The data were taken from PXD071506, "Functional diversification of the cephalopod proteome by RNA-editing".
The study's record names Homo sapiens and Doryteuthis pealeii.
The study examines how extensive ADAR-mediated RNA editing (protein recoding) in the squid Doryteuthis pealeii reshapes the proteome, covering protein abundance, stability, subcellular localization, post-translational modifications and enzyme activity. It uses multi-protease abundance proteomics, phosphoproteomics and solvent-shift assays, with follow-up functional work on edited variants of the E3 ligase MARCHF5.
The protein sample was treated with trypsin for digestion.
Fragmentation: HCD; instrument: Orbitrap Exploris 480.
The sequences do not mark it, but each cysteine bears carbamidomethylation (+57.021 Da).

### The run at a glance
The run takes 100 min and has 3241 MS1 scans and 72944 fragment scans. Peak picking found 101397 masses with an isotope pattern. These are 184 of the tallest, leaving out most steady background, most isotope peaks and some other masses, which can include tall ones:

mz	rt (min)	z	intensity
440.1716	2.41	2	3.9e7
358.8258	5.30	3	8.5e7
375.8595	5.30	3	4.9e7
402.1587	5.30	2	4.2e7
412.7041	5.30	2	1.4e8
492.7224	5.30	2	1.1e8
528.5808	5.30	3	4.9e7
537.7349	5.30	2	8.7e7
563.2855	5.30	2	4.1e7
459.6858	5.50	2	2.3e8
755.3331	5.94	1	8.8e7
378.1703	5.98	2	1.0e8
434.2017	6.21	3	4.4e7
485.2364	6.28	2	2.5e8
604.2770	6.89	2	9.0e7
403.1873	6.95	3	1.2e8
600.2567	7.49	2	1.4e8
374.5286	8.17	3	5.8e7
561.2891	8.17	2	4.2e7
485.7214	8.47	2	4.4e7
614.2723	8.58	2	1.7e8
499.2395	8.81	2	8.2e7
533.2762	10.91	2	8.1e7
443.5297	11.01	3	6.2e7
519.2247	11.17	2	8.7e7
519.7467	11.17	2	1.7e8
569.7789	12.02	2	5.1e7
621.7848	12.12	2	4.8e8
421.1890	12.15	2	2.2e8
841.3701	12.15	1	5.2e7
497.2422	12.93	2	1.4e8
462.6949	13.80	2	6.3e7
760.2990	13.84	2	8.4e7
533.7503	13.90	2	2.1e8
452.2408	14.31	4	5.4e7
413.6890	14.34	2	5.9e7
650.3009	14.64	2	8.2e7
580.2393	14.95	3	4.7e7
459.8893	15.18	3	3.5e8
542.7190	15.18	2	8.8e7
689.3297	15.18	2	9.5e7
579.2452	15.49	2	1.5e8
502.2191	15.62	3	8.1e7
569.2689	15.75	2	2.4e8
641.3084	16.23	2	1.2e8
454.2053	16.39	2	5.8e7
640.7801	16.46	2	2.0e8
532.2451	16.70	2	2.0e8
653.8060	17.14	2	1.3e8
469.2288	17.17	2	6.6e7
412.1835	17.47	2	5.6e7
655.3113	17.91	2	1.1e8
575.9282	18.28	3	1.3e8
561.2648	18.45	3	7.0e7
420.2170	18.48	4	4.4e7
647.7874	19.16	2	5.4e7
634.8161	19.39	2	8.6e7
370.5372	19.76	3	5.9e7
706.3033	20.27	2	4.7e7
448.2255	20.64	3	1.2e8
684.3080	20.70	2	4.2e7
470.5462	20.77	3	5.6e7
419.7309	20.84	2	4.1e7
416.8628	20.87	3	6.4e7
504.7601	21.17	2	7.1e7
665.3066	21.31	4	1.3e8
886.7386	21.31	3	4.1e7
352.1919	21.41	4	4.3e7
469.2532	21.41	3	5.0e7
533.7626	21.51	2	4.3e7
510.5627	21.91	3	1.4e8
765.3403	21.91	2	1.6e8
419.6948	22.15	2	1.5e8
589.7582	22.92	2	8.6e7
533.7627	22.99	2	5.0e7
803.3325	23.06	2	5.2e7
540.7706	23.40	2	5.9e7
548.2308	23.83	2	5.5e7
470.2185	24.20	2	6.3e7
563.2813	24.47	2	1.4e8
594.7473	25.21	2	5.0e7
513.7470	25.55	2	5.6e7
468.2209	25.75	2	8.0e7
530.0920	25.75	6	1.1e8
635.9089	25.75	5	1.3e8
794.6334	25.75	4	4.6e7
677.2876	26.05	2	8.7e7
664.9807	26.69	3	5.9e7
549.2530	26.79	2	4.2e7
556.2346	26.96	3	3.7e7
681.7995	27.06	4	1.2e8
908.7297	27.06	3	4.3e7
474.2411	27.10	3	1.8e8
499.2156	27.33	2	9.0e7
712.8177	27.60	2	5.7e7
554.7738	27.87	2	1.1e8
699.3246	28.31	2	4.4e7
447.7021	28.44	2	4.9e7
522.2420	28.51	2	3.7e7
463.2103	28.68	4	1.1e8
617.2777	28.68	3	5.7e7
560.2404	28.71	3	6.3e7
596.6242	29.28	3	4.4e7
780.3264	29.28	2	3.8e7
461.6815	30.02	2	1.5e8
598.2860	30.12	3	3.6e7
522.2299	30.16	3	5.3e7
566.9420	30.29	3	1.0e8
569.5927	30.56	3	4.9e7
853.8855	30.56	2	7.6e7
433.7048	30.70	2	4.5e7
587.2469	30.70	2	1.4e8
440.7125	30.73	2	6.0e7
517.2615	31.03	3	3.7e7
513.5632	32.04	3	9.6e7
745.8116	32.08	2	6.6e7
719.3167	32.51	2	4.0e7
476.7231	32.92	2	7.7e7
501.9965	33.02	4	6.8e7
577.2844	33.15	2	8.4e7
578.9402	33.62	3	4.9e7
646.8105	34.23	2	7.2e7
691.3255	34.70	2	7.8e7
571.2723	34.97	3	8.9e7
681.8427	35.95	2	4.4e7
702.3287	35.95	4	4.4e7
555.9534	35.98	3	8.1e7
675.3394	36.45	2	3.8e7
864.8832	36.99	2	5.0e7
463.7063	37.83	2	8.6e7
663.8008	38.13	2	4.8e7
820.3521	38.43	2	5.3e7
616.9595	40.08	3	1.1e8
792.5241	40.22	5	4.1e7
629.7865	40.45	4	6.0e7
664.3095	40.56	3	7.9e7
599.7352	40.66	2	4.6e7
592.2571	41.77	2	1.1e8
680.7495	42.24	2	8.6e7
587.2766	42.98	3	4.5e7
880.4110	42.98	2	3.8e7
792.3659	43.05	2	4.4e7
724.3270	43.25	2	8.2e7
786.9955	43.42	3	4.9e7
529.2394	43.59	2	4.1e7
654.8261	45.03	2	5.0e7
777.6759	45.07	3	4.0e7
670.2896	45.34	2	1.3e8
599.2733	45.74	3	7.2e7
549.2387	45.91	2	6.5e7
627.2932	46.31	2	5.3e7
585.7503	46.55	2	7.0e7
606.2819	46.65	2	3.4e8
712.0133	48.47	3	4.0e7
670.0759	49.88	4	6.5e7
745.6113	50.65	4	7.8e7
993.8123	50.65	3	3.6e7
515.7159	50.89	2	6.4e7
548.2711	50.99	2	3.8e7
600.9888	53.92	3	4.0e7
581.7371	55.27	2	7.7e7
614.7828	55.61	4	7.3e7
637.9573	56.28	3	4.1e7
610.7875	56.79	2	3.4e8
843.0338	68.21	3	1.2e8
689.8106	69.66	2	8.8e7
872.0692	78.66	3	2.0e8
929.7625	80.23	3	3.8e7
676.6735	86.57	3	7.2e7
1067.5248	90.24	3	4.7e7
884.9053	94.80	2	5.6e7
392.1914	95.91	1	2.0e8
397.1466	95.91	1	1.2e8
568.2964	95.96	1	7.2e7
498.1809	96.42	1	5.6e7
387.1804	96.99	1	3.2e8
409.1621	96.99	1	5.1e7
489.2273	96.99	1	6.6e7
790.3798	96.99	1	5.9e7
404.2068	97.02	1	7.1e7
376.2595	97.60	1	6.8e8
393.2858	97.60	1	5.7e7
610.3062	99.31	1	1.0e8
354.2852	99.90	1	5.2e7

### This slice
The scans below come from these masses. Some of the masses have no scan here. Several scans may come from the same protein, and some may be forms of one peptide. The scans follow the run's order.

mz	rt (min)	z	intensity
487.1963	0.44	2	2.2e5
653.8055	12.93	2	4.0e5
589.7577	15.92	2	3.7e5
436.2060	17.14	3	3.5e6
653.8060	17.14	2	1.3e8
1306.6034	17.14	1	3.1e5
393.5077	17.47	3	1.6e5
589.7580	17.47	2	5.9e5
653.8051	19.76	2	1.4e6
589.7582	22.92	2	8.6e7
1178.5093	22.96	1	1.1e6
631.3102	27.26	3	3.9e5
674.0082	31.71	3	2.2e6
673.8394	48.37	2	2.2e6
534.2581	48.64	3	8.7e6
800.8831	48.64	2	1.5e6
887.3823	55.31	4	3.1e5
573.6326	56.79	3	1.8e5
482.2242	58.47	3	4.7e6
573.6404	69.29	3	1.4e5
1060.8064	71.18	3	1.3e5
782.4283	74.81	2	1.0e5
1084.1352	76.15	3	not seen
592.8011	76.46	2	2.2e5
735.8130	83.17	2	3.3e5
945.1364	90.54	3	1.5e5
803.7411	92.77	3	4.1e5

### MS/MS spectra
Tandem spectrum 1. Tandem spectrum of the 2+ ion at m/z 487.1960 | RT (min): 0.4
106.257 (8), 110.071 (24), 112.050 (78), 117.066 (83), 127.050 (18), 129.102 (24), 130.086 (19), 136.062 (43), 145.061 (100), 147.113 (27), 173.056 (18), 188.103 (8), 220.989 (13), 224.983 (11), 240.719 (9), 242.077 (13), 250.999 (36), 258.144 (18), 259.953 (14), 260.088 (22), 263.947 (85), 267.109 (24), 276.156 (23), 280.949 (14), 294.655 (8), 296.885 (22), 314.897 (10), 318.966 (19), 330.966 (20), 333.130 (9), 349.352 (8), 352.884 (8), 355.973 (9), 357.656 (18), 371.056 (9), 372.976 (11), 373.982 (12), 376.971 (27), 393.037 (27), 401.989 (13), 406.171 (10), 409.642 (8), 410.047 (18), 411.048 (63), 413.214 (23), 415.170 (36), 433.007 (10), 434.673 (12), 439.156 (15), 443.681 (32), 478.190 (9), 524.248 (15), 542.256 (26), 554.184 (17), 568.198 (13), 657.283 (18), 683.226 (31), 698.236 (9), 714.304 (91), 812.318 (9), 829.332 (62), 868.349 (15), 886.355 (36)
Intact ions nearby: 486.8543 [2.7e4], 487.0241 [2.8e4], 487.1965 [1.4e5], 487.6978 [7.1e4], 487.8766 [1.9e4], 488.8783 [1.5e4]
Peak identities: {"y1": 147.113, "y2": 276.156, "y3": 413.214, "y4": 542.256, "y5": 657.283, "y6": 714.304, "y6^2": 357.656, "y7": 829.332, "y7^2": 415.170, "y8": 886.355, "y8^2": 443.681, "b2": 145.061, "b3": 260.088, "b7": 698.236, "y1-H2O": 129.102, "y1-NH3": 130.086, "y2-H2O": 258.144, "y4-H2O": 524.248, "y8-H2O": 868.349, "y8-H2O^2": 434.673, "b2-H2O": 127.050, "b3-H2O": 242.077, "a2": 117.066, "precursor-H2O^2": 478.190, "GD internal": 173.056, "EH internal": 267.109, "GDEH internal": 439.156, "immonium H": 110.071}
ID: SGDGDEHEK (near certain, 99%)
Protein: Kinesin light chain (P46825, Doryteuthis pealeii)

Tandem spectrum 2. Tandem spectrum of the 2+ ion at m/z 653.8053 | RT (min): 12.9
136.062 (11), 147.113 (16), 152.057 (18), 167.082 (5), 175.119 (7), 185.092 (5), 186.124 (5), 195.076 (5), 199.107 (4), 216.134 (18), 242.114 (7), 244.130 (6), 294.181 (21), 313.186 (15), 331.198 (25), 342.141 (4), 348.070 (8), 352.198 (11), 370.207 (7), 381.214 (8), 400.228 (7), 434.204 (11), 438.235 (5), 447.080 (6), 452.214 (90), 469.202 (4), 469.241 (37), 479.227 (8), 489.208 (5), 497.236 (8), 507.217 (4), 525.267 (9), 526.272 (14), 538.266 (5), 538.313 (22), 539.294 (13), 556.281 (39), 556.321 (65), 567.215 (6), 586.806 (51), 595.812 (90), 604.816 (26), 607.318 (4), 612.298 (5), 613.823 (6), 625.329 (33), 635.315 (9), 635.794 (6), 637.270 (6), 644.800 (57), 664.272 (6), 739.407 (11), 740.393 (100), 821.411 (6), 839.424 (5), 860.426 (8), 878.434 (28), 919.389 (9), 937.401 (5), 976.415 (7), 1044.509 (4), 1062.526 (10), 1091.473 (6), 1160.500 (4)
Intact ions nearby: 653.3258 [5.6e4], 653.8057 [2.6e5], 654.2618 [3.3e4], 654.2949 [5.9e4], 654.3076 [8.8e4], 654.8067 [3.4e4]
Peak identities: {"y1": 147.113, "y3": 331.198, "y9": 937.401, "y9^2": 469.202, "b2": 186.124, "b4": 370.207, "b7": 625.329, "b10": 976.415, "b12": 1160.500, "y2-H2O": 216.134, "y3-H2O": 313.186, "y5-H2O": 567.215, "y6-H2O": 664.272, "y9-H3PO4": 839.424, "y9-H2O": 919.389, "b4-H2O": 352.198, "b7-H2O": 607.318, "b10-H3PO4": 878.434, "b12-H3PO4": 1062.526, "precursor-H3PO4^2": 604.816, "precursor-H2O^2": 644.800, "GPS internal": 242.114}
ID: KGPSPSAPSS[Phospho]PSK (toss-up, 60%); else KGPSPSAPS[Phospho]SPSK (long shot, 25%)
Protein: Synapsin-1 (O76323, Doryteuthis pealeii)

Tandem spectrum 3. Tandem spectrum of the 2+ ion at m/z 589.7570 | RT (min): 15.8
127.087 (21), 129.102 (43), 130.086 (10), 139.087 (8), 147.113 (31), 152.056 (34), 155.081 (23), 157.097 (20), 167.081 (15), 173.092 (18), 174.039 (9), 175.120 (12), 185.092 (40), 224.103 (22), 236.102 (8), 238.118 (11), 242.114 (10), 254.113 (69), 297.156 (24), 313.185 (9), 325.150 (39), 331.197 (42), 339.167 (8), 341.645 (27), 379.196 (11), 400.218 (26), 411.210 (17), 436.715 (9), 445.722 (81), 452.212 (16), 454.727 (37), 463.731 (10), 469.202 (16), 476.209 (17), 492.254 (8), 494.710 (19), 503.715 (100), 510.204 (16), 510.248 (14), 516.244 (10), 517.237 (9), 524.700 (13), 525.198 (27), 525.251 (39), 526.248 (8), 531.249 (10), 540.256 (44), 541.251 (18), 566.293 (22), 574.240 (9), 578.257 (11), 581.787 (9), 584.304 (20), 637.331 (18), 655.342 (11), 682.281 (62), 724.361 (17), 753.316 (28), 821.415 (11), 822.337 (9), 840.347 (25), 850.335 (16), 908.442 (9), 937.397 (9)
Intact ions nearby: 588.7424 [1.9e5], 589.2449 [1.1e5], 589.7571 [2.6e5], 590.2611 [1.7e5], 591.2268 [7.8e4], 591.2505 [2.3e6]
Peak identities: {"y1": 147.113, "y3": 331.197, "y6": 682.281, "y6^2": 341.645, "y7": 753.316, "y8": 840.347, "y9": 937.397, "y9^2": 469.202, "b2": 155.081, "b3": 242.114, "b4": 339.167, "y1-H2O": 129.102, "y1-NH3": 130.086, "y3-H2O": 313.185, "y4-H3PO4": 400.218, "y6-H3PO4": 584.304, "y7-H3PO4": 655.342, "y8-H2O": 822.337, "y10-H3PO4^2": 463.731, "y10-H2O^2": 503.715, "b3-H2O": 224.103, "a2": 127.087}
ID: GPSPSAPSS[Phospho]PSK (very likely, 95%)
Protein: Synapsin-1 (O76323, Doryteuthis pealeii)

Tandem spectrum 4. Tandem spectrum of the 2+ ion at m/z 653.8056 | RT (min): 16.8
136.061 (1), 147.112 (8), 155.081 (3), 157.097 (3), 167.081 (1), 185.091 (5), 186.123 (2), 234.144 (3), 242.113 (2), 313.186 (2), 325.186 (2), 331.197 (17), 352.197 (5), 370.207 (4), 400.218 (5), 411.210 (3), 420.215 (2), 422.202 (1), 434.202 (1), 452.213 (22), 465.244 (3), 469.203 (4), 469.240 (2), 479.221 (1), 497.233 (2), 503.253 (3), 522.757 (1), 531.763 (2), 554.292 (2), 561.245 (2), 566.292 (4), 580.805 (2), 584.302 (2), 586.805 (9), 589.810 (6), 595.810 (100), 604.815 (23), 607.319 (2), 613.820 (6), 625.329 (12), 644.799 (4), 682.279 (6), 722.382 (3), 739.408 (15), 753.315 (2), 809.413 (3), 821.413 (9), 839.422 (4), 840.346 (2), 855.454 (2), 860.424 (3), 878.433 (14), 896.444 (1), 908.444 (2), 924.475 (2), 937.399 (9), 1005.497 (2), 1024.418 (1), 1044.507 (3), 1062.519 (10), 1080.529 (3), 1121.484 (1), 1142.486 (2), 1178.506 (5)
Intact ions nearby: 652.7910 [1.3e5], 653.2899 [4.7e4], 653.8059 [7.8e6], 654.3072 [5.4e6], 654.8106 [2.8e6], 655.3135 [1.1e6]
Against scan 3, the neutral mass is about 128.10 Da heavier. The peaks in common include that scan's y1, y3, y6, y7, y8, y9 and y9^2. Shifted by that mass: that scan's b3 to 370.207 (b4 here).
Peak identities: {"y1": 147.112, "y2": 234.144, "y3": 331.197, "y6": 682.279, "y7": 753.315, "y8": 840.346, "y9": 937.399, "y9^2": 469.203, "y11": 1121.484, "y11^2": 561.245, "y12": 1178.506, "b2": 186.123, "b4": 370.207, "b6": 554.292, "b7": 625.329, "b8": 722.382, "b9": 809.413, "y3-H2O": 313.186, "y4-H3PO4": 400.218, "y6-H3PO4": 584.302, "y9-H3PO4": 839.422, "y9-H3PO4^2": 420.215, "y12-H3PO4": 1080.529, "b4-H2O": 352.197, "b7-H2O": 607.319, "b10-H3PO4": 878.433, "b12-H3PO4": 1062.519, "b12-H2O": 1142.486, "b12-H3PO4^2": 531.763, "precursor-H3PO4^2": 604.815, "precursor-H2O^2": 644.799, "GP internal": 155.081, "PS-CO internal": 157.097, "PS-H2O internal": 167.081, "PS internal": 185.091, "GPS internal": 242.113}
ID: KGPSPSAPSS[Phospho]PSK (near certain, 98%)
Protein: Synapsin-1 (O76323, Doryteuthis pealeii)

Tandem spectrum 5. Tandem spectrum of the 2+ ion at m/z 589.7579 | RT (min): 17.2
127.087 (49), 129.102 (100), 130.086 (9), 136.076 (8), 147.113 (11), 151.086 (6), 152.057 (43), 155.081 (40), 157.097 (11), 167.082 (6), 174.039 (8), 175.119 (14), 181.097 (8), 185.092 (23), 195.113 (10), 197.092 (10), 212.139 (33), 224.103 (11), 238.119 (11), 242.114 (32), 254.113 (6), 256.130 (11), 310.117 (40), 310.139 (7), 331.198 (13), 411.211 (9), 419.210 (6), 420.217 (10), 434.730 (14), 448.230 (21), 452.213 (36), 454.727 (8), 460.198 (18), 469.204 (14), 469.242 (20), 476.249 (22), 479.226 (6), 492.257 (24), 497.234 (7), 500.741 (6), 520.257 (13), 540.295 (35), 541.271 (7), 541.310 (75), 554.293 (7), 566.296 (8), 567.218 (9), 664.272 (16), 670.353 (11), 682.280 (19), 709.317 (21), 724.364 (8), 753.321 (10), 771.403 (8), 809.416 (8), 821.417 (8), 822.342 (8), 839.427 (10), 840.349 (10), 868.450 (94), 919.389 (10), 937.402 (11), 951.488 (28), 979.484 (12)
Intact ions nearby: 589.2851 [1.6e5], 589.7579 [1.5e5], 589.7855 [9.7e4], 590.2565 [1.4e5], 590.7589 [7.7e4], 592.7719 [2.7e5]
Same precursor as scan 3. Shared peaks include that scan's b3, y1, y3, y6, y7, y8, y9 and y9^2.
Peak identities: {"y1": 147.113, "y3": 331.198, "y6": 682.280, "y7": 753.321, "y8": 840.349, "y9": 937.402, "y9^2": 469.204, "b2": 155.081, "b3": 242.114, "b6": 497.234, "y1-H2O": 129.102, "y1-NH3": 130.086, "y5-H2O": 567.218, "y6-H2O": 664.272, "y8-H2O": 822.342, "y9-H3PO4": 839.427, "y9-H2O": 919.389, "y9-H3PO4^2": 420.217, "y9-H2O^2": 460.198, "b3-H2O": 224.103, "b6-H2O": 479.226, "a2": 127.087, "a6": 469.242, "PSA-H2O internal": 238.119, "PSA internal": 256.130}
ID: GPSPSAPSS[Phospho]PSK (very likely, 85%); else GPSPSAPS[Phospho]SPSK (long shot, 15%)
Protein: Synapsin-1 (O76323, Doryteuthis pealeii)

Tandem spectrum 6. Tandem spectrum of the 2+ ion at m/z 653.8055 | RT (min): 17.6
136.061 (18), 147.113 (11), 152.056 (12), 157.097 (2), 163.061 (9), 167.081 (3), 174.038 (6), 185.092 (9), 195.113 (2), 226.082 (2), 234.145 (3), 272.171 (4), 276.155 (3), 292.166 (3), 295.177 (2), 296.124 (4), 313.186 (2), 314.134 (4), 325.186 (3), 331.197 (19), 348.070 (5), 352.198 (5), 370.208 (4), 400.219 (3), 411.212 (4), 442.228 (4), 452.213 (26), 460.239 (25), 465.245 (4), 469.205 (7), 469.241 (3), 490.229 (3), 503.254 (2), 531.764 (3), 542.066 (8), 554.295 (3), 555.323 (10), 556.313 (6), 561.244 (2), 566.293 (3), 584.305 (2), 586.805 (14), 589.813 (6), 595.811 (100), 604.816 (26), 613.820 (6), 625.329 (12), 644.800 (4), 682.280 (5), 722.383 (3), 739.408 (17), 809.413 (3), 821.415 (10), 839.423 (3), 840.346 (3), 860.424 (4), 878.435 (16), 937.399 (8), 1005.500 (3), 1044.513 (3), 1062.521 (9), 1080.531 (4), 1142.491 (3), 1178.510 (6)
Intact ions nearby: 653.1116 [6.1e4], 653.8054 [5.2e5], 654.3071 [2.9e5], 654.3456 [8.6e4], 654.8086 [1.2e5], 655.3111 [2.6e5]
The same precursor as scan 4. The peaks in common include scan 4's y2, y3, y6, y8, y9, y9^2, y11^2 and y12.
Peak identities: {"y1": 147.113, "y2": 234.145, "y3": 331.197, "y6": 682.280, "y8": 840.346, "y9": 937.399, "y9^2": 469.205, "y11^2": 561.244, "y12": 1178.510, "b4": 370.208, "b6": 554.295, "b7": 625.329, "b8": 722.383, "b9": 809.413, "y3-H2O": 313.186, "y4-H3PO4": 400.219, "y6-H3PO4": 584.305, "y9-H3PO4": 839.423, "y12-H3PO4": 1080.531, "b4-H2O": 352.198, "b10-H3PO4": 878.435, "b12-H3PO4": 1062.521, "b12-H2O": 1142.491, "b12-H3PO4^2": 531.764, "precursor-H3PO4^2": 604.816, "precursor-H2O^2": 644.800}
ID: KGPSPSAPSS[Phospho]PSK (near certain, 99%)
Protein: Synapsin-1 (O76323, Doryteuthis pealeii)

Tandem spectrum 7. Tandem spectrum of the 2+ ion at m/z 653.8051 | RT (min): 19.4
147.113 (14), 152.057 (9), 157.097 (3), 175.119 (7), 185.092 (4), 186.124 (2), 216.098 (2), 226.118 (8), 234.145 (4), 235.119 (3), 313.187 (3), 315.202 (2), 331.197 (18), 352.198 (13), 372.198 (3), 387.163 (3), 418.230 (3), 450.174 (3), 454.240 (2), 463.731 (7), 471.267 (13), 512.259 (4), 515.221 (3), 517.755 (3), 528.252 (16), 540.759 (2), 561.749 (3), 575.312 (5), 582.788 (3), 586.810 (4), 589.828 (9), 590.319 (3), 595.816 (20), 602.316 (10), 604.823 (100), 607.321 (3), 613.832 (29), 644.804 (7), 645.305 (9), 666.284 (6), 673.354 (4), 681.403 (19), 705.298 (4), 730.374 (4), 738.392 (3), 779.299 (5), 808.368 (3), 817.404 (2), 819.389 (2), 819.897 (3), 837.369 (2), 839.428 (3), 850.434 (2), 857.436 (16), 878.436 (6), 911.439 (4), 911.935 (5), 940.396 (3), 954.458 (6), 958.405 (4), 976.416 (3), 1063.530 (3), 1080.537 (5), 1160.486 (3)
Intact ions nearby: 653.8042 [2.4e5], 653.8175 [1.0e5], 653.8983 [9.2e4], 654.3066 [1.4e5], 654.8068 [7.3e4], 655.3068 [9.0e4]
The same precursor as scan 6, but 2 min later. A modification may sit on another residue here, which would move the fragments between the two sites. The peaks in common include that scan's y1, y2 and y3.
Peak identities: {"y1": 147.113, "y2": 234.145, "y3": 331.197, "y4": 418.230, "y6": 602.316, "y7": 673.354, "y9": 857.436, "b2": 186.124, "b4": 450.174, "b7": 705.298, "b10": 976.416, "y3-H2O": 313.187, "y9-H2O": 839.428, "y10-H3PO4^2": 463.731, "y11-H3PO4^2": 512.259, "y12-H3PO4": 1080.537, "b4-H3PO4": 352.198, "b7-H3PO4": 607.321, "b10-H3PO4": 878.436, "b10-H2O": 958.405, "precursor-H3PO4^2": 604.823, "precursor-H2O^2": 644.804, "PS-CO internal": 157.097, "PS internal": 185.092, "precursor-H2O^2 isotope": 645.305}
ID: KGPS[Phospho]PSAPSSPSK (near certain, 99%)
Protein: Synapsin-1 (O76323, Doryteuthis pealeii)

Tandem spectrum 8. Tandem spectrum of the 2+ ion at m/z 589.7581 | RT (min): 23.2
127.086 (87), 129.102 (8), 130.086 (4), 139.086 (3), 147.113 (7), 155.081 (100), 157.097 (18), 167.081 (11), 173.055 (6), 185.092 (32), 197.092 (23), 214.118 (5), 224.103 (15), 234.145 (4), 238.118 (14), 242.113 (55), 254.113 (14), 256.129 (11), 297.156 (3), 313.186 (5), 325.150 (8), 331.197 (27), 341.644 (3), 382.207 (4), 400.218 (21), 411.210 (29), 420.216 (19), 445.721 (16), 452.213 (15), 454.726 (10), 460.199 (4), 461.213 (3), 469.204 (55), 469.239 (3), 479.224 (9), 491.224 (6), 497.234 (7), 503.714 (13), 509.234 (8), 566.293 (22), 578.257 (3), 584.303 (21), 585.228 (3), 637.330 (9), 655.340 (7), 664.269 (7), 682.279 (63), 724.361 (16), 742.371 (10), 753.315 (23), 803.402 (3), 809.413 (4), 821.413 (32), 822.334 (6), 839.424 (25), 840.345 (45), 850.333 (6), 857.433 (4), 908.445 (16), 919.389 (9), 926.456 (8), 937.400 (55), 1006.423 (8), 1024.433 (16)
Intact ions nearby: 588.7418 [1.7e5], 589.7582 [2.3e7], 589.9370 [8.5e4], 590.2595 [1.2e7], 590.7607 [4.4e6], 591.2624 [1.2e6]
Same precursor as scan 5, but 6 min later. Shared peaks include scan 5's b6, y1, y3, y6, y7, y8, y9 and y9^2.
Peak identities: {"y1": 147.113, "y2": 234.145, "y3": 331.197, "y5": 585.228, "y6": 682.279, "y6^2": 341.644, "y7": 753.315, "y8": 840.345, "y9": 937.400, "y9^2": 469.204, "y10": 1024.433, "b2": 155.081, "b3": 242.113, "b6": 497.234, "y1-H2O": 129.102, "y1-NH3": 130.086, "y3-H2O": 313.186, "y4-H3PO4": 400.218, "y6-H3PO4": 584.303, "y6-H2O": 664.269, "y7-H3PO4": 655.340, "y8-H3PO4": 742.371, "y8-H2O": 822.334, "y9-H3PO4": 839.424, "y9-H2O": 919.389, "y9-H3PO4^2": 420.216, "y9-H2O^2": 460.199, "y10-H3PO4": 926.456, "y10-H2O": 1006.423, "y10-H2O^2": 503.714, "b3-H2O": 224.103, "b6-H2O": 479.224, "a2": 127.086, "a3": 214.118, "a6": 469.239, "PS-CO internal": 157.097, "PS-H2O internal": 167.081, "PS internal": 185.092, "PSA-H2O internal": 238.118, "PSA internal": 256.129}
ID: GPSPSAPSS[Phospho]PSK (very likely, 95%)
Protein: Synapsin-1 (O76323, Doryteuthis pealeii)

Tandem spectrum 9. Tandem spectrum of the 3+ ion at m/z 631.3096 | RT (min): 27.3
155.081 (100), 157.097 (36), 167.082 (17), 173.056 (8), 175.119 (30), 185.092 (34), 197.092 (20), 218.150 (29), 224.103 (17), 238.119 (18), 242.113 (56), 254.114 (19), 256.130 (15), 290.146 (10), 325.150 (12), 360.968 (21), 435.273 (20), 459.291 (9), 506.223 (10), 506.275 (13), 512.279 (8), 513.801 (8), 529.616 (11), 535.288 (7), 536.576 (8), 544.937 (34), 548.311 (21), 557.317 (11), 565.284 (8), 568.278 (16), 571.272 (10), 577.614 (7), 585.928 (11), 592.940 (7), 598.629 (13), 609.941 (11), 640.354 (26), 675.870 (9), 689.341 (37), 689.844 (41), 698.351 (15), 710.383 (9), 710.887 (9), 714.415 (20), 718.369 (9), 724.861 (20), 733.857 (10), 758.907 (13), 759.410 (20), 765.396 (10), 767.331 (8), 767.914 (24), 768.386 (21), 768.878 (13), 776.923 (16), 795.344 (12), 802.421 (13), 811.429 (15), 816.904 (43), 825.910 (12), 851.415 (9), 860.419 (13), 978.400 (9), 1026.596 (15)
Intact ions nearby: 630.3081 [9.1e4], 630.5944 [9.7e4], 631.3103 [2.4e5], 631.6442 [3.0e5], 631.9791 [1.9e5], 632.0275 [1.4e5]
Peak identities: {"y2": 218.150, "y5": 459.291, "y14^2": 698.351, "y15^2": 733.857, "y17^2": 825.910, "b2": 155.081, "b3": 242.113, "y8-H3PO4": 714.415, "y11-H3PO4": 1026.596, "y11-H3PO4^2": 513.801, "y12-H3PO4^2": 557.317, "y14-H2O^2": 689.341, "y15-H2O^2": 724.861, "y16-H2O^2": 768.386, "y16-NH3^2": 768.878, "y17-H3PO4^2": 776.923, "y17-H2O^2": 816.904, "y18-H2O^2": 860.419, "b3-H2O": 224.103, "PS-CO internal": 157.097, "PS-H2O internal": 167.082, "PS internal": 185.092, "PSA-H2O internal": 238.119, "PSA internal": 256.130, "y14-H2O^2 isotope": 689.844}
ID: GPSPSAPSSPSKT[Phospho]TAAGIAK (toss-up, 40%); else GPSPSAPSSPSKTT[Phospho]AAGIAK (long shot, 35%); else GPSPSAPSSPS[Phospho]KTTAAGIAK (long shot, 10%)
Protein: Synapsin-1 (O76323, Doryteuthis pealeii)

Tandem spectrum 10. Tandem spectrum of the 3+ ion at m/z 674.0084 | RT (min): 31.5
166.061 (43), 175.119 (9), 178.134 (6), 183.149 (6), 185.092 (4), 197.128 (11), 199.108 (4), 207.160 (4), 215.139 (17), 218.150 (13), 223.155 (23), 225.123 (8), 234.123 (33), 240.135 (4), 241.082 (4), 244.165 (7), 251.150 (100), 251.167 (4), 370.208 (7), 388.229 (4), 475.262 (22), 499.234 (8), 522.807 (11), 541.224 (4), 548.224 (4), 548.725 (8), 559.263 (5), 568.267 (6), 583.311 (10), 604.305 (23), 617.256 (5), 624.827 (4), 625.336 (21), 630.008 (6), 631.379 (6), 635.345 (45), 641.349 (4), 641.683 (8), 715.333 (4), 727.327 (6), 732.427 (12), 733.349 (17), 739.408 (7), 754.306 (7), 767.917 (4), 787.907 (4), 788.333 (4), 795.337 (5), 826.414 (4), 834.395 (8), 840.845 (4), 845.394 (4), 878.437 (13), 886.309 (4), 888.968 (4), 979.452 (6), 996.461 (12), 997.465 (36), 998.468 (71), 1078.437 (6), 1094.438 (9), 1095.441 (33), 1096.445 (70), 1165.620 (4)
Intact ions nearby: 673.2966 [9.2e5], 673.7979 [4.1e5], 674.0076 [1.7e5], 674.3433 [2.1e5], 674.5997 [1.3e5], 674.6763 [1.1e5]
Peak identities: {"y2": 218.150, "y7": 631.379, "y8": 732.427, "y11^2": 522.807, "b4": 370.208, "b7": 625.336, "b18^2": 845.394, "b10-H3PO4": 878.437, "precursor-H3PO4^3": 641.349, "precursor-H3PO4^3 isotope": 641.683}
ID: KGPSPSAPSS[Phospho]PSKTTAAGIAK (toss-up, 55%); else KGPSPSAPS[Phospho]SPSKTTAAGIAK (long shot, 30%); else something unlisted (long shot, 15%)
Protein: Synapsin-1 (O76323, Doryteuthis pealeii)

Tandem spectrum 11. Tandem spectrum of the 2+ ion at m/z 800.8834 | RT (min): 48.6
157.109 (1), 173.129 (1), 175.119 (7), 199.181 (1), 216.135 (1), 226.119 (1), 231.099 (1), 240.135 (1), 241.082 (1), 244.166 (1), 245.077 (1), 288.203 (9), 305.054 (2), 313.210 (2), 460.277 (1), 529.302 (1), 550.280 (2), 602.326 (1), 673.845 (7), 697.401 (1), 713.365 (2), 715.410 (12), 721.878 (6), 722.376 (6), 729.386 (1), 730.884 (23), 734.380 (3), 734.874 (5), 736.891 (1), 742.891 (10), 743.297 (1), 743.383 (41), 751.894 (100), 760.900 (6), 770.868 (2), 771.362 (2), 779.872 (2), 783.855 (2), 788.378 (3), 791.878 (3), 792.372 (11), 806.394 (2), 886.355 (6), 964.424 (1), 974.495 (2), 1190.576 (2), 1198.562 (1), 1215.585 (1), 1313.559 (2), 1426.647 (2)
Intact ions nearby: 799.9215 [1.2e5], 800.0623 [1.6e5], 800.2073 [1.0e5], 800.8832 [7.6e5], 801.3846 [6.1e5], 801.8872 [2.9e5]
Peak identities: {"y1": 175.119, "y2": 288.203, "y5": 602.326, "y6": 715.410, "y9": 974.495, "b2": 313.210, "b3": 460.277, "b7": 886.355, "b11": 1313.559, "b12": 1426.647, "y1-H2O": 157.109, "y6-H2O": 697.401, "y11-H3PO4": 1190.576, "y12-H3PO4^2": 673.845, "b4-H3PO4": 529.302, "b7-H3PO4": 788.378, "b11-H3PO4": 1215.585, "precursor-H3PO4^2": 751.894, "precursor-H2O^2": 791.878, "precursor-NH3^2": 792.372}
ID: RRFS[Phospho]SGDLQGELR (very likely, 95%)
Protein: Synapsin-1 (O76323, Doryteuthis pealeii)

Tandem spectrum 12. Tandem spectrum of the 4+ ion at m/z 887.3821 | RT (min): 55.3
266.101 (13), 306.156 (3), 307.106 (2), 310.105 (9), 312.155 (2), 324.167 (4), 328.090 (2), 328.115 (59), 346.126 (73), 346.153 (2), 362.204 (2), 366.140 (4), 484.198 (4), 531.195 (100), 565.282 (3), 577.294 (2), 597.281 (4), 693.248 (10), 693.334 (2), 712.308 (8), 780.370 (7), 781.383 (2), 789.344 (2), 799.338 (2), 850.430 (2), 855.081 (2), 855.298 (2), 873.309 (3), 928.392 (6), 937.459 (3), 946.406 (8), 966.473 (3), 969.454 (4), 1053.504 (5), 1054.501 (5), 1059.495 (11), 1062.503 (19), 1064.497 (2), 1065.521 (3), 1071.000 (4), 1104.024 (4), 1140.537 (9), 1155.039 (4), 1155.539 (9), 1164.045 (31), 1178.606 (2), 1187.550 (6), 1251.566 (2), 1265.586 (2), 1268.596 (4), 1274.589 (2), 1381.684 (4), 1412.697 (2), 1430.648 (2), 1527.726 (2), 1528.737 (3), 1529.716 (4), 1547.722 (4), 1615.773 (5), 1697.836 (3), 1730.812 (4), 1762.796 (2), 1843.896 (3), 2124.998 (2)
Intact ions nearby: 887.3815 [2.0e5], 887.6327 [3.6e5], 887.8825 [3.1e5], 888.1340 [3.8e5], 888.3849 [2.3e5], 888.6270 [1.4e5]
Peak identities: no ion series assigned
ID: unidentified

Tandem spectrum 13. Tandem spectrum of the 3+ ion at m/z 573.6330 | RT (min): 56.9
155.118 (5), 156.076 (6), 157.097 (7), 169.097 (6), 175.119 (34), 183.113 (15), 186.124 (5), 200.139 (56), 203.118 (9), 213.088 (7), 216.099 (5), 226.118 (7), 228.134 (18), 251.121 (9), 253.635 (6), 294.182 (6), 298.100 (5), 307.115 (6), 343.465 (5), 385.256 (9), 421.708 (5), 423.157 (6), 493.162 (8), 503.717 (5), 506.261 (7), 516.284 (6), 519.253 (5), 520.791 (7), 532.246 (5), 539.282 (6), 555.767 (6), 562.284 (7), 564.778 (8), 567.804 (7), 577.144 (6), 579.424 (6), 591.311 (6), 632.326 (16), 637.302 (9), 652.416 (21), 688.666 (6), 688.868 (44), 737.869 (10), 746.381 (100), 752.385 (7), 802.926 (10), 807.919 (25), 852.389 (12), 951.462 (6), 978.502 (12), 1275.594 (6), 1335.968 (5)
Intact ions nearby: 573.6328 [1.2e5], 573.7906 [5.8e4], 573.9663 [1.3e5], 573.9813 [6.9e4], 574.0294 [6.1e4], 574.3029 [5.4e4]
Peak identities: {"y1": 175.119, "y4": 516.284, "y8": 978.502, "y9^2": 567.804, "y10^2": 632.326, "y11^2": 688.868, "y12^2": 746.381, "y13^2": 802.926, "b2": 228.134, "y12-NH3^2": 737.869, "a2": 200.139, "TN internal": 216.099}
ID: NLDIERPTYTNLNR (near certain, 98%)
Protein: Tubulin alpha-3C chain (TUBA3C, P0DPH7, Homo sapiens) (or a close relative)

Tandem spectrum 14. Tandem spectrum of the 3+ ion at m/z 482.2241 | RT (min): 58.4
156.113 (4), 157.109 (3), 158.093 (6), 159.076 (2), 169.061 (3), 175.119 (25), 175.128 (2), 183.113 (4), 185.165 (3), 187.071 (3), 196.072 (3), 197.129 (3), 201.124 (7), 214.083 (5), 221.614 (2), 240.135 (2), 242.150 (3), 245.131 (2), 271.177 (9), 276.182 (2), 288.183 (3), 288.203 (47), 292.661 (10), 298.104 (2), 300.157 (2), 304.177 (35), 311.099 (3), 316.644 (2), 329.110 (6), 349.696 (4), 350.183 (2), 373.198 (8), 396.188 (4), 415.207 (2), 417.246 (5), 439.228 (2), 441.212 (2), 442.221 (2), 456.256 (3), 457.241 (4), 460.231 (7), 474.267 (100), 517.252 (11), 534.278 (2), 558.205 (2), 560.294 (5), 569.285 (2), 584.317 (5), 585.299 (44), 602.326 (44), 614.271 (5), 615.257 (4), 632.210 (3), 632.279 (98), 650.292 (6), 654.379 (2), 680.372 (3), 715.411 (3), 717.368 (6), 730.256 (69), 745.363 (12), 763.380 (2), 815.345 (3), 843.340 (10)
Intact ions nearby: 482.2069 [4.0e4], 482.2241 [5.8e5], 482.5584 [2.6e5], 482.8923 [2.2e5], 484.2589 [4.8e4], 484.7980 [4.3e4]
Relative to scan 11, the neutral mass is about 156.10 Da lighter. Shared peaks include scan 11's y1, y2, y5 and y6. Moved by the same mass: that scan's b3 to 304.177 (b2 here), b7 to 730.256 (b6 here).
Peak identities: {"y1": 175.119, "y2": 288.203, "y3": 417.246, "y4": 474.267, "y5": 602.326, "y6": 715.411, "b2": 304.177, "b4": 558.205, "b6": 730.256, "b7": 843.340, "y1-H2O": 157.109, "y1-NH3": 158.093, "y2-NH3": 271.177, "y4-H2O": 456.256, "y4-NH3": 457.241, "y5-H2O": 584.317, "y5-NH3": 585.299, "y5-H2O^2": 292.661, "y6-NH3^2": 349.696, "b3-H3PO4": 373.198, "b4-H3PO4": 460.231, "b5-H3PO4": 517.252, "b6-H3PO4": 632.279, "b6-H3PO4^2": 316.644, "b7-H3PO4": 745.363, "a2": 276.182, "a7": 815.345, "GE-CO internal": 159.076, "GE-H2O internal": 169.061, "GE internal": 187.071, "LQ internal": 242.150, "GEL internal": 300.157}
ID: RFS[Phospho]SGDLQGELR (likely, 70%); else RFSS[Phospho]GDLQGELR (long shot, 25%)
Protein: Synapsin-1 (O76323, Doryteuthis pealeii)

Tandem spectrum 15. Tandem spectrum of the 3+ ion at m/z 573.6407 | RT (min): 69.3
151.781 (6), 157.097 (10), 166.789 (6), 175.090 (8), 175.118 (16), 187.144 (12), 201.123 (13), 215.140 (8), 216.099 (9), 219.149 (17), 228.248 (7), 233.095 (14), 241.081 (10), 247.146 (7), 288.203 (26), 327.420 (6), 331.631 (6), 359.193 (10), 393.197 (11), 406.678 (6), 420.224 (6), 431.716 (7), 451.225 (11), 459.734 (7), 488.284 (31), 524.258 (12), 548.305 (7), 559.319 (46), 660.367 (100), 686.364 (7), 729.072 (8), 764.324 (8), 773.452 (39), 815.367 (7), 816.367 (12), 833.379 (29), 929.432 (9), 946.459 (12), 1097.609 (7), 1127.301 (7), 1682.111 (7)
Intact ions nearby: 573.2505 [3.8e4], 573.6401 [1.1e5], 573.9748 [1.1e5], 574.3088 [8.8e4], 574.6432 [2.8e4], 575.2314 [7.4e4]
Peak identities: {"y1": 175.118, "y2": 288.203, "y4": 488.284, "y5": 559.319, "y6": 660.367, "y7": 773.452, "b2": 247.146, "b8": 833.379, "b9": 946.459, "b8-H2O": 815.367, "b9-NH3": 929.432, "a2": 219.149, "IT-CO internal": 187.144, "IT internal": 215.140}
ID: VFDKDGNGLITAAELR (near certain, 99%)
Protein: Squidulin (P14533, Doryteuthis pealeii)

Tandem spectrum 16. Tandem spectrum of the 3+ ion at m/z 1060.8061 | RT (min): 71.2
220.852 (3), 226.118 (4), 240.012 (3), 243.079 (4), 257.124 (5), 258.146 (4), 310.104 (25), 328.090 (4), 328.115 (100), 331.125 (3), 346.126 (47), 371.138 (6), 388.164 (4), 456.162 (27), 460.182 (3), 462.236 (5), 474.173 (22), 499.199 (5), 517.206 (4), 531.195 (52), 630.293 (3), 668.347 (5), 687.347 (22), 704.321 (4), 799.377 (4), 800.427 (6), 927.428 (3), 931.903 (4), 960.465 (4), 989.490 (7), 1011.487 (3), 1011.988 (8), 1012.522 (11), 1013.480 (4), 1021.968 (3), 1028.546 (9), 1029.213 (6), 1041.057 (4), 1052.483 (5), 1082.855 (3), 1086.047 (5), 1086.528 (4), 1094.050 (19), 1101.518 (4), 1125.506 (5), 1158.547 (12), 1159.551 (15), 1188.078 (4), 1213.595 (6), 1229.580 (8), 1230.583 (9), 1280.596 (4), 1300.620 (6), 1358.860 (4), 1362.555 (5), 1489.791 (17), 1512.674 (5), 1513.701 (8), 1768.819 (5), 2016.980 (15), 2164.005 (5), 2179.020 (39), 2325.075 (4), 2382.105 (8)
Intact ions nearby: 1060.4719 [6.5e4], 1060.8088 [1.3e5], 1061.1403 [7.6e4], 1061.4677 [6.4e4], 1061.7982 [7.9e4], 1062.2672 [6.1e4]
Peak identities: no ion series assigned
ID: no confident match

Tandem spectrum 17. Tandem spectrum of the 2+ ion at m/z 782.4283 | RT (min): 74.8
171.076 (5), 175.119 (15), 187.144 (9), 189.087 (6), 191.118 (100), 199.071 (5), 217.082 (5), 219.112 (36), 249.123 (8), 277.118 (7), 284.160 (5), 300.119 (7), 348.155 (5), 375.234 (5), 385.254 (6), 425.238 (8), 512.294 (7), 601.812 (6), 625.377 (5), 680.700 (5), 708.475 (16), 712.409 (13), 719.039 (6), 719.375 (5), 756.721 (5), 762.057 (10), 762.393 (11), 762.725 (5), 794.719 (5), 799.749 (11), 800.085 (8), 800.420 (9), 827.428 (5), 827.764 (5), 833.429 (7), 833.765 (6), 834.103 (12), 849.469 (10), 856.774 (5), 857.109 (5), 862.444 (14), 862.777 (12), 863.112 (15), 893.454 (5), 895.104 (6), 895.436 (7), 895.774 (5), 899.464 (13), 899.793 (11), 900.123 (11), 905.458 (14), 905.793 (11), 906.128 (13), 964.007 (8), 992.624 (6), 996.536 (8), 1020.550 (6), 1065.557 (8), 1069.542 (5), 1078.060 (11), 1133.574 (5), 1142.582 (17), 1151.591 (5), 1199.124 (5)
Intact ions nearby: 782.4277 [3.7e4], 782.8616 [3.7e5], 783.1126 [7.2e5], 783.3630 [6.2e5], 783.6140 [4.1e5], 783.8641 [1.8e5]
Peak identities: {"y1": 175.119, "y3": 385.254, "y6": 708.475, "y9": 992.624}
ID: DAQEQGQVPILPIR (very likely, 90%)
Protein: Synapsin-1 (O76323, Doryteuthis pealeii)

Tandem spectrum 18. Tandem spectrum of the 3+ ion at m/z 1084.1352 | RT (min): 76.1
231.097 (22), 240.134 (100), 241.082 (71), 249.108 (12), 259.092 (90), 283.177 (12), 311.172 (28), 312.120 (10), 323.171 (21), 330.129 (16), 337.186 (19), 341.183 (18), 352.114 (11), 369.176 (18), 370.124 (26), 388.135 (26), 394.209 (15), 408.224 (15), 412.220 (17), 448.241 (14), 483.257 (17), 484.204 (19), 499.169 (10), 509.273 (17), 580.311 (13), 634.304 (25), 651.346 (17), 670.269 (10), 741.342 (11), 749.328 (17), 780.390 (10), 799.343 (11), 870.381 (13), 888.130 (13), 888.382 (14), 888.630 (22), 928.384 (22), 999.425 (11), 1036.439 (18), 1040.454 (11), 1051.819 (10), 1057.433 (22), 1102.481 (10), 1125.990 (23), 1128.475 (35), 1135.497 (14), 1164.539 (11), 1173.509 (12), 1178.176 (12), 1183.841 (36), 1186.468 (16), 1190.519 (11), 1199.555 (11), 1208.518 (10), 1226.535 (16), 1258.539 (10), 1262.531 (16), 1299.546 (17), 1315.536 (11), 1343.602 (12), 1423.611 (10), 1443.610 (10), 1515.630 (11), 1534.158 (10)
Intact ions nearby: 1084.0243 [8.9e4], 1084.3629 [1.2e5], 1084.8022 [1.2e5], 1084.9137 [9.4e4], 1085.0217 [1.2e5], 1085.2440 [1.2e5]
Peak identities: {"b8": 888.382, "b25^2": 1164.539, "b8-H2O": 870.381, "b22-NH3^2": 1036.439}
ID: MNESLEPSSSSGSNGKGPAVGDAPAPQPSSCSC at M+1 (toss-up, 45%); else something unlisted (toss-up, 55%)
Protein: Ras-related protein Rab-3D (RAB3D, O95716, Homo sapiens), if the peptide is right

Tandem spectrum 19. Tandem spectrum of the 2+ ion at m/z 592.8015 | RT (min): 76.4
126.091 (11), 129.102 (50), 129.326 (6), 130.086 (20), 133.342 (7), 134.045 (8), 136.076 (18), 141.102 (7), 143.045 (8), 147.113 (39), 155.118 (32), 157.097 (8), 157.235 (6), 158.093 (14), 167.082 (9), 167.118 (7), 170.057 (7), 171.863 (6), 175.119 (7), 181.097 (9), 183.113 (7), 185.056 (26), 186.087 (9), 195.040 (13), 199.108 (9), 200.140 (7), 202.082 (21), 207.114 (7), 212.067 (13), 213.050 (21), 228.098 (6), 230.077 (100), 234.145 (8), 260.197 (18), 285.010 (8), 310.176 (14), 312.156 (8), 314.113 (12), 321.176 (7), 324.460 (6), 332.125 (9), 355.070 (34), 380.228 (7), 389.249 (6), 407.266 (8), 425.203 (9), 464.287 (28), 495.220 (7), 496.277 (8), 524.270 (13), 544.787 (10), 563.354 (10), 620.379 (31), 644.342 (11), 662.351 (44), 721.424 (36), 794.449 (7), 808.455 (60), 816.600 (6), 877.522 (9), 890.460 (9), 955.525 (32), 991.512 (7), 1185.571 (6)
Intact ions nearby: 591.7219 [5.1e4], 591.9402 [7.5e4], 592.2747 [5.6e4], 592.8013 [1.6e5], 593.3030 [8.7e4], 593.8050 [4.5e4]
Peak identities: {"y1": 147.113, "y2": 260.197, "y3": 407.266, "y4": 464.287, "y5": 563.354, "y6": 620.379, "y7": 721.424, "y8": 808.455, "y9": 955.525, "b2": 230.077, "y1-H2O": 129.102, "y1-NH3": 130.086, "b2-H2O": 212.067, "b2-NH3": 213.050, "a2": 202.082, "GV internal": 157.097}
ID: DNFSTGVGFLK (near certain, 99%)
Protein: Synapsin-1 (O76323, Doryteuthis pealeii)

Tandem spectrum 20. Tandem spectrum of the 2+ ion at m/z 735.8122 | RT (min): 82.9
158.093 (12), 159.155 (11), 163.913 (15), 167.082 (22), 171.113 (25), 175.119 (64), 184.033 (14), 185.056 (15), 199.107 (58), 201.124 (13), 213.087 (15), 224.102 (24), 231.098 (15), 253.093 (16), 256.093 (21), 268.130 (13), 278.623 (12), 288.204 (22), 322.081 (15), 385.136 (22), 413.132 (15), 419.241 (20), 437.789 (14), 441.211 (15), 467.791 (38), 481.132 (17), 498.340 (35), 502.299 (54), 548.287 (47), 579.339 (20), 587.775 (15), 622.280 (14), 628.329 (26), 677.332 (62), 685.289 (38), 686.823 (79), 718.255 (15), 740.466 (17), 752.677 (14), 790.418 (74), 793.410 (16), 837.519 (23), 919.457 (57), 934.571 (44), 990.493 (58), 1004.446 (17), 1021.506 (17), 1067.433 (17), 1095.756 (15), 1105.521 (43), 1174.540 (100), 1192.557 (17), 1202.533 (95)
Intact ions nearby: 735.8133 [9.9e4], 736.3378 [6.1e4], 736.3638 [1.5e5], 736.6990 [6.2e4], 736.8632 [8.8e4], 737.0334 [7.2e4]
Peak identities: {"y1": 175.119, "y2": 288.204, "y3": 419.241, "y4": 548.287, "y5": 677.332, "y6": 790.418, "y7": 919.457, "y8": 990.493, "y9": 1105.521, "y11^2": 685.289, "b2": 199.107, "b4": 481.132, "y1-NH3": 158.093, "y10-H3PO4": 1174.540, "y10-H3PO4^2": 587.775, "b3-H3PO4": 268.130, "a2": 171.113, "precursor-H3PO4^2": 686.823}
ID: TPS[Phospho]DAELEEMIR (near certain, 99%)
Protein: Squidulin (P14533, Doryteuthis pealeii)

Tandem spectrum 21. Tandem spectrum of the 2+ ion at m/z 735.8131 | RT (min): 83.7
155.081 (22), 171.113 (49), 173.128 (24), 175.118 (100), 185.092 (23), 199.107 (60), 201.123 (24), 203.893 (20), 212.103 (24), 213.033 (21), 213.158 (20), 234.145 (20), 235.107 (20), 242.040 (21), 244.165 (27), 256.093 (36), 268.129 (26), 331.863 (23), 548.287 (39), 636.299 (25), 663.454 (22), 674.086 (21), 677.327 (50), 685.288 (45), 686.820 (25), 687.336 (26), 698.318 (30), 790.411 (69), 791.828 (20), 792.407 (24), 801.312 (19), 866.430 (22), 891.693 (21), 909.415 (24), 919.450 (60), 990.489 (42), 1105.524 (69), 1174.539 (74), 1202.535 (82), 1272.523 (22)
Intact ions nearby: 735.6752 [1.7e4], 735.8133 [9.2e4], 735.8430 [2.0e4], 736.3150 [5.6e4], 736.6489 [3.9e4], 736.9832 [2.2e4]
Same precursor as scan 20. Shared peaks include that scan's y1, y4, y5, y6, y7, y8, y9 and y11^2.
Peak identities: {"y1": 175.118, "y4": 548.287, "y5": 677.327, "y6": 790.411, "y7": 919.450, "y8": 990.489, "y9": 1105.524, "y10": 1272.523, "y11^2": 685.288, "b2": 199.107, "y10-H3PO4": 1174.539, "y11-H3PO4^2": 636.299, "b3-H3PO4": 268.129, "a2": 171.113, "precursor-H3PO4^2": 686.820}
ID: TPS[Phospho]DAELEEMIR (near certain, 99%)
Protein: Squidulin (P14533, Doryteuthis pealeii)

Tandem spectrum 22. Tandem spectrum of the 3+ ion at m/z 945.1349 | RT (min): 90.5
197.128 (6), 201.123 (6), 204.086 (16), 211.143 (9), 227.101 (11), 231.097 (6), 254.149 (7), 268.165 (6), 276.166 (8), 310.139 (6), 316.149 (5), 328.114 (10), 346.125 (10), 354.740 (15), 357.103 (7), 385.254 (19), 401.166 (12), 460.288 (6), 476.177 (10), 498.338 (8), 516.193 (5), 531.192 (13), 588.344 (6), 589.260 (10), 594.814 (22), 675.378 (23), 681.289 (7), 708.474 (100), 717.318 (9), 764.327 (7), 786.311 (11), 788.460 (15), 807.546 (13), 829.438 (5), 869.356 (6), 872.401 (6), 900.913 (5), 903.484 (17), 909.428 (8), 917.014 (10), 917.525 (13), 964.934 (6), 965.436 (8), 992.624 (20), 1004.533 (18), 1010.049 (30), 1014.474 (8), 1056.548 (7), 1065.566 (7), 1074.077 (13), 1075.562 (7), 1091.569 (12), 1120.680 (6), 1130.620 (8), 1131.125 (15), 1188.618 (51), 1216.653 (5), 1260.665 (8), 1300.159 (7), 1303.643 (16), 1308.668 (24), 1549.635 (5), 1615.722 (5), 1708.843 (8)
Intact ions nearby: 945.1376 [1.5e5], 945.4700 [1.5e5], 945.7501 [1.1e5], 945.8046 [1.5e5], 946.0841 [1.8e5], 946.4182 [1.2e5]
Relative to scan 17, this peptide measures about 1269.54 Da heavier. Recurring here: scan 17's y3, y6 and y9.
Peak identities: {"y3": 385.254, "y4": 498.338, "y6": 708.474, "y6^2": 354.740, "y7": 807.546, "y9": 992.624, "y10": 1120.680, "y16^2": 917.014, "y18^2": 1010.049, "y19^2": 1074.077, "y20^2": 1130.620, "y22^2": 1216.653, "y19-NH3^2": 1065.566, "b5-H3PO4": 476.177, "b6-H3PO4": 589.260, "b7-H3PO4": 717.318, "b15-H3PO4": 1615.722, "b16-H3PO4^2": 872.401, "b17-H3PO4^2": 900.913, "b18-H3PO4^2": 964.934, "b19-H3PO4^2": 1014.474, "VP internal": 197.128, "PI internal": 211.143, "b18-H3PO4^2 isotope": 965.436, "y20^2 isotope": 1131.125}
ID: FSS[Phospho]GDLQGELRDAQEQGQVPILPIR (toss-up, 55%); else FS[Phospho]SGDLQGELRDAQEQGQVPILPIR (toss-up, 40%)
Protein: Synapsin-1 (O76323, Doryteuthis pealeii)

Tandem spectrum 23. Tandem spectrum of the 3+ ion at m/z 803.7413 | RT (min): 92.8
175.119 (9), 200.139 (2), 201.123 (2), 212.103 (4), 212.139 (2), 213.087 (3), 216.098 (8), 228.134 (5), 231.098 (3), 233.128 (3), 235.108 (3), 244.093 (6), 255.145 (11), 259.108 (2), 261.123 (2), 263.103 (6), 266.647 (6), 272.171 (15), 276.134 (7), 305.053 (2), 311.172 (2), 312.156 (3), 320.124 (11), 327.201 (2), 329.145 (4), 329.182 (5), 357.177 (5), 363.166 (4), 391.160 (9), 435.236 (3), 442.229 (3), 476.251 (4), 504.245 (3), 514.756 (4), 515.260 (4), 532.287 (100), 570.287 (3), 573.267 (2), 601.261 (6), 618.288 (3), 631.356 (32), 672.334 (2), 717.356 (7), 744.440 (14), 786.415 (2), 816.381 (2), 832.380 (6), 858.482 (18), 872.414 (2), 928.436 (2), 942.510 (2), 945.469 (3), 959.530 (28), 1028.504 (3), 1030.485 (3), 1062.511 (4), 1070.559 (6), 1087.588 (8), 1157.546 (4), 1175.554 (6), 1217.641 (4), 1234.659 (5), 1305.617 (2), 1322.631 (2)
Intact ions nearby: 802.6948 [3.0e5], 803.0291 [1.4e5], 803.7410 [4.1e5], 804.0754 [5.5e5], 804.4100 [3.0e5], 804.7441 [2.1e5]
Peak identities: {"y1": 175.119, "y2": 272.171, "y3": 435.236, "y4": 532.287, "y4^2": 266.647, "y5": 631.356, "y6": 744.440, "y7": 858.482, "y8": 959.530, "y9": 1087.588, "y10": 1234.659, "b2": 263.103, "b3": 320.124, "b4": 391.160, "b5": 504.245, "b6": 618.288, "b7": 717.356, "b8": 832.380, "b9": 945.469, "b11": 1175.554, "b12": 1322.631, "y2-NH3": 255.145, "y4-NH3": 515.260, "y8-NH3": 942.510, "y9-NH3": 1070.559, "y10-NH3": 1217.641, "b6-NH3": 601.261, "b9-NH3": 928.436, "b10-H2O": 1028.504, "b11-H2O": 1157.546, "a2": 235.108, "a4": 363.166, "a5": 476.251, "LN-CO internal": 200.139, "TE-H2O internal": 213.087, "TN internal": 216.098, "LN internal": 228.134, "TE internal": 231.098, "PY-CO internal": 233.128, "DGA internal": 244.093, "PY internal": 261.123, "FQ internal": 276.134, "TNL-H2O internal": 311.172, "LNV internal": 327.201, "NVD internal": 329.145, "TNL internal": 329.182, "DGAL internal": 357.177, "LNVD internal": 442.229}
ID: FDGALNVDLTEFQTNLVPYPR (near certain, 99%)
Protein: Tubulin alpha-3C chain (TUBA3C, P0DPH7, Homo sapiens) (or a close relative)

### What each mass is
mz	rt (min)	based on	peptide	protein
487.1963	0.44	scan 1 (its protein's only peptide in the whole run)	SGDGDEHEK	Kinesin light chain (P46825) (rests on one peptide)
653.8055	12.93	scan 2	KGPSPSAPSS[Phospho]PSK (site uncertain)	Synapsin-1 (O76323)
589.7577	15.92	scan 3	GPSPSAPSS[Phospho]PSK	Synapsin-1 (O76323)
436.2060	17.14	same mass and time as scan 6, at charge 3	KGPSPSAPSS[Phospho]PSK	Synapsin-1 (O76323)
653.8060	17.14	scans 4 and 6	KGPSPSAPSS[Phospho]PSK	Synapsin-1 (O76323)
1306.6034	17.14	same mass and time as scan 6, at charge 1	KGPSPSAPSS[Phospho]PSK	Synapsin-1 (O76323)
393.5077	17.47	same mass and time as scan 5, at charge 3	GPSPSAPSS[Phospho]PSK (site uncertain)	Synapsin-1 (O76323)
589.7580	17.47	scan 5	GPSPSAPSS[Phospho]PSK (site uncertain)	Synapsin-1 (O76323)
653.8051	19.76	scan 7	KGPS[Phospho]PSAPSSPSK	Synapsin-1 (O76323)
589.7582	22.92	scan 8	GPSPSAPSS[Phospho]PSK	Synapsin-1 (O76323)
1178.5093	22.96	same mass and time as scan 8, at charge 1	GPSPSAPSS[Phospho]PSK	Synapsin-1 (O76323)
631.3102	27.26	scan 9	GPSPSAPSSPSKT[Phospho]TAAGIAK (site uncertain)	Synapsin-1 (O76323)
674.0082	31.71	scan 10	KGPSPSAPSS[Phospho]PSKTTAAGIAK (site uncertain)	Synapsin-1 (O76323)
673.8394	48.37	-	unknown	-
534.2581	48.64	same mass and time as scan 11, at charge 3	RRFS[Phospho]SGDLQGELR	Synapsin-1 (O76323)
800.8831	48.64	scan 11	RRFS[Phospho]SGDLQGELR	Synapsin-1 (O76323)
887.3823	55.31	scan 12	unknown	-
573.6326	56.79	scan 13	NLDIERPTYTNLNR	TUBA3C (or a close relative)
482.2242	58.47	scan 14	RFS[Phospho]SGDLQGELR (site uncertain)	Synapsin-1 (O76323)
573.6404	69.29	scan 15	VFDKDGNGLITAAELR	Squidulin (P14533)
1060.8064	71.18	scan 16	unknown	-
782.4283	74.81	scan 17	DAQEQGQVPILPIR	Synapsin-1 (O76323)
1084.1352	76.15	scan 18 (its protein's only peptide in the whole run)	MNESLEPSSSSGSNGKGPAVGDAPAPQPSSCSC at M+1 (only a guess)	RAB3D, if the peptide is right (rests on one peptide)
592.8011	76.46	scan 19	DNFSTGVGFLK	Synapsin-1 (O76323)
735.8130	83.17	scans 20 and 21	TPS[Phospho]DAELEEMIR	Squidulin (P14533)
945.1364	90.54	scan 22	FSS[Phospho]GDLQGELRDAQEQGQVPILPIR (site uncertain)	Synapsin-1 (O76323)
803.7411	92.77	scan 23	FDGALNVDLTEFQTNLVPYPR	TUBA3C (or a close relative)

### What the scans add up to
- Scans 2, 3, 4, 5, 6, 7, 8, 9, 10, 11, 14, 17, 19 and 22: 9 peptides of Synapsin-1 (O76323, Doryteuthis pealeii). These scans cover residues 19-77 of its 503 residues.
- Scans 13 and 23: 2 peptides of Tubulin alpha-3C chain (TUBA3C, P0DPH7, Homo sapiens). These scans cover residues 216-229 and 244-264 of its 450 residues. Each could also come from a close relative.
- Scans 15, 20 and 21: 2 peptides of Squidulin (P14533, Doryteuthis pealeii). These scans cover residues 42-53 and 91-106 of its 149 residues.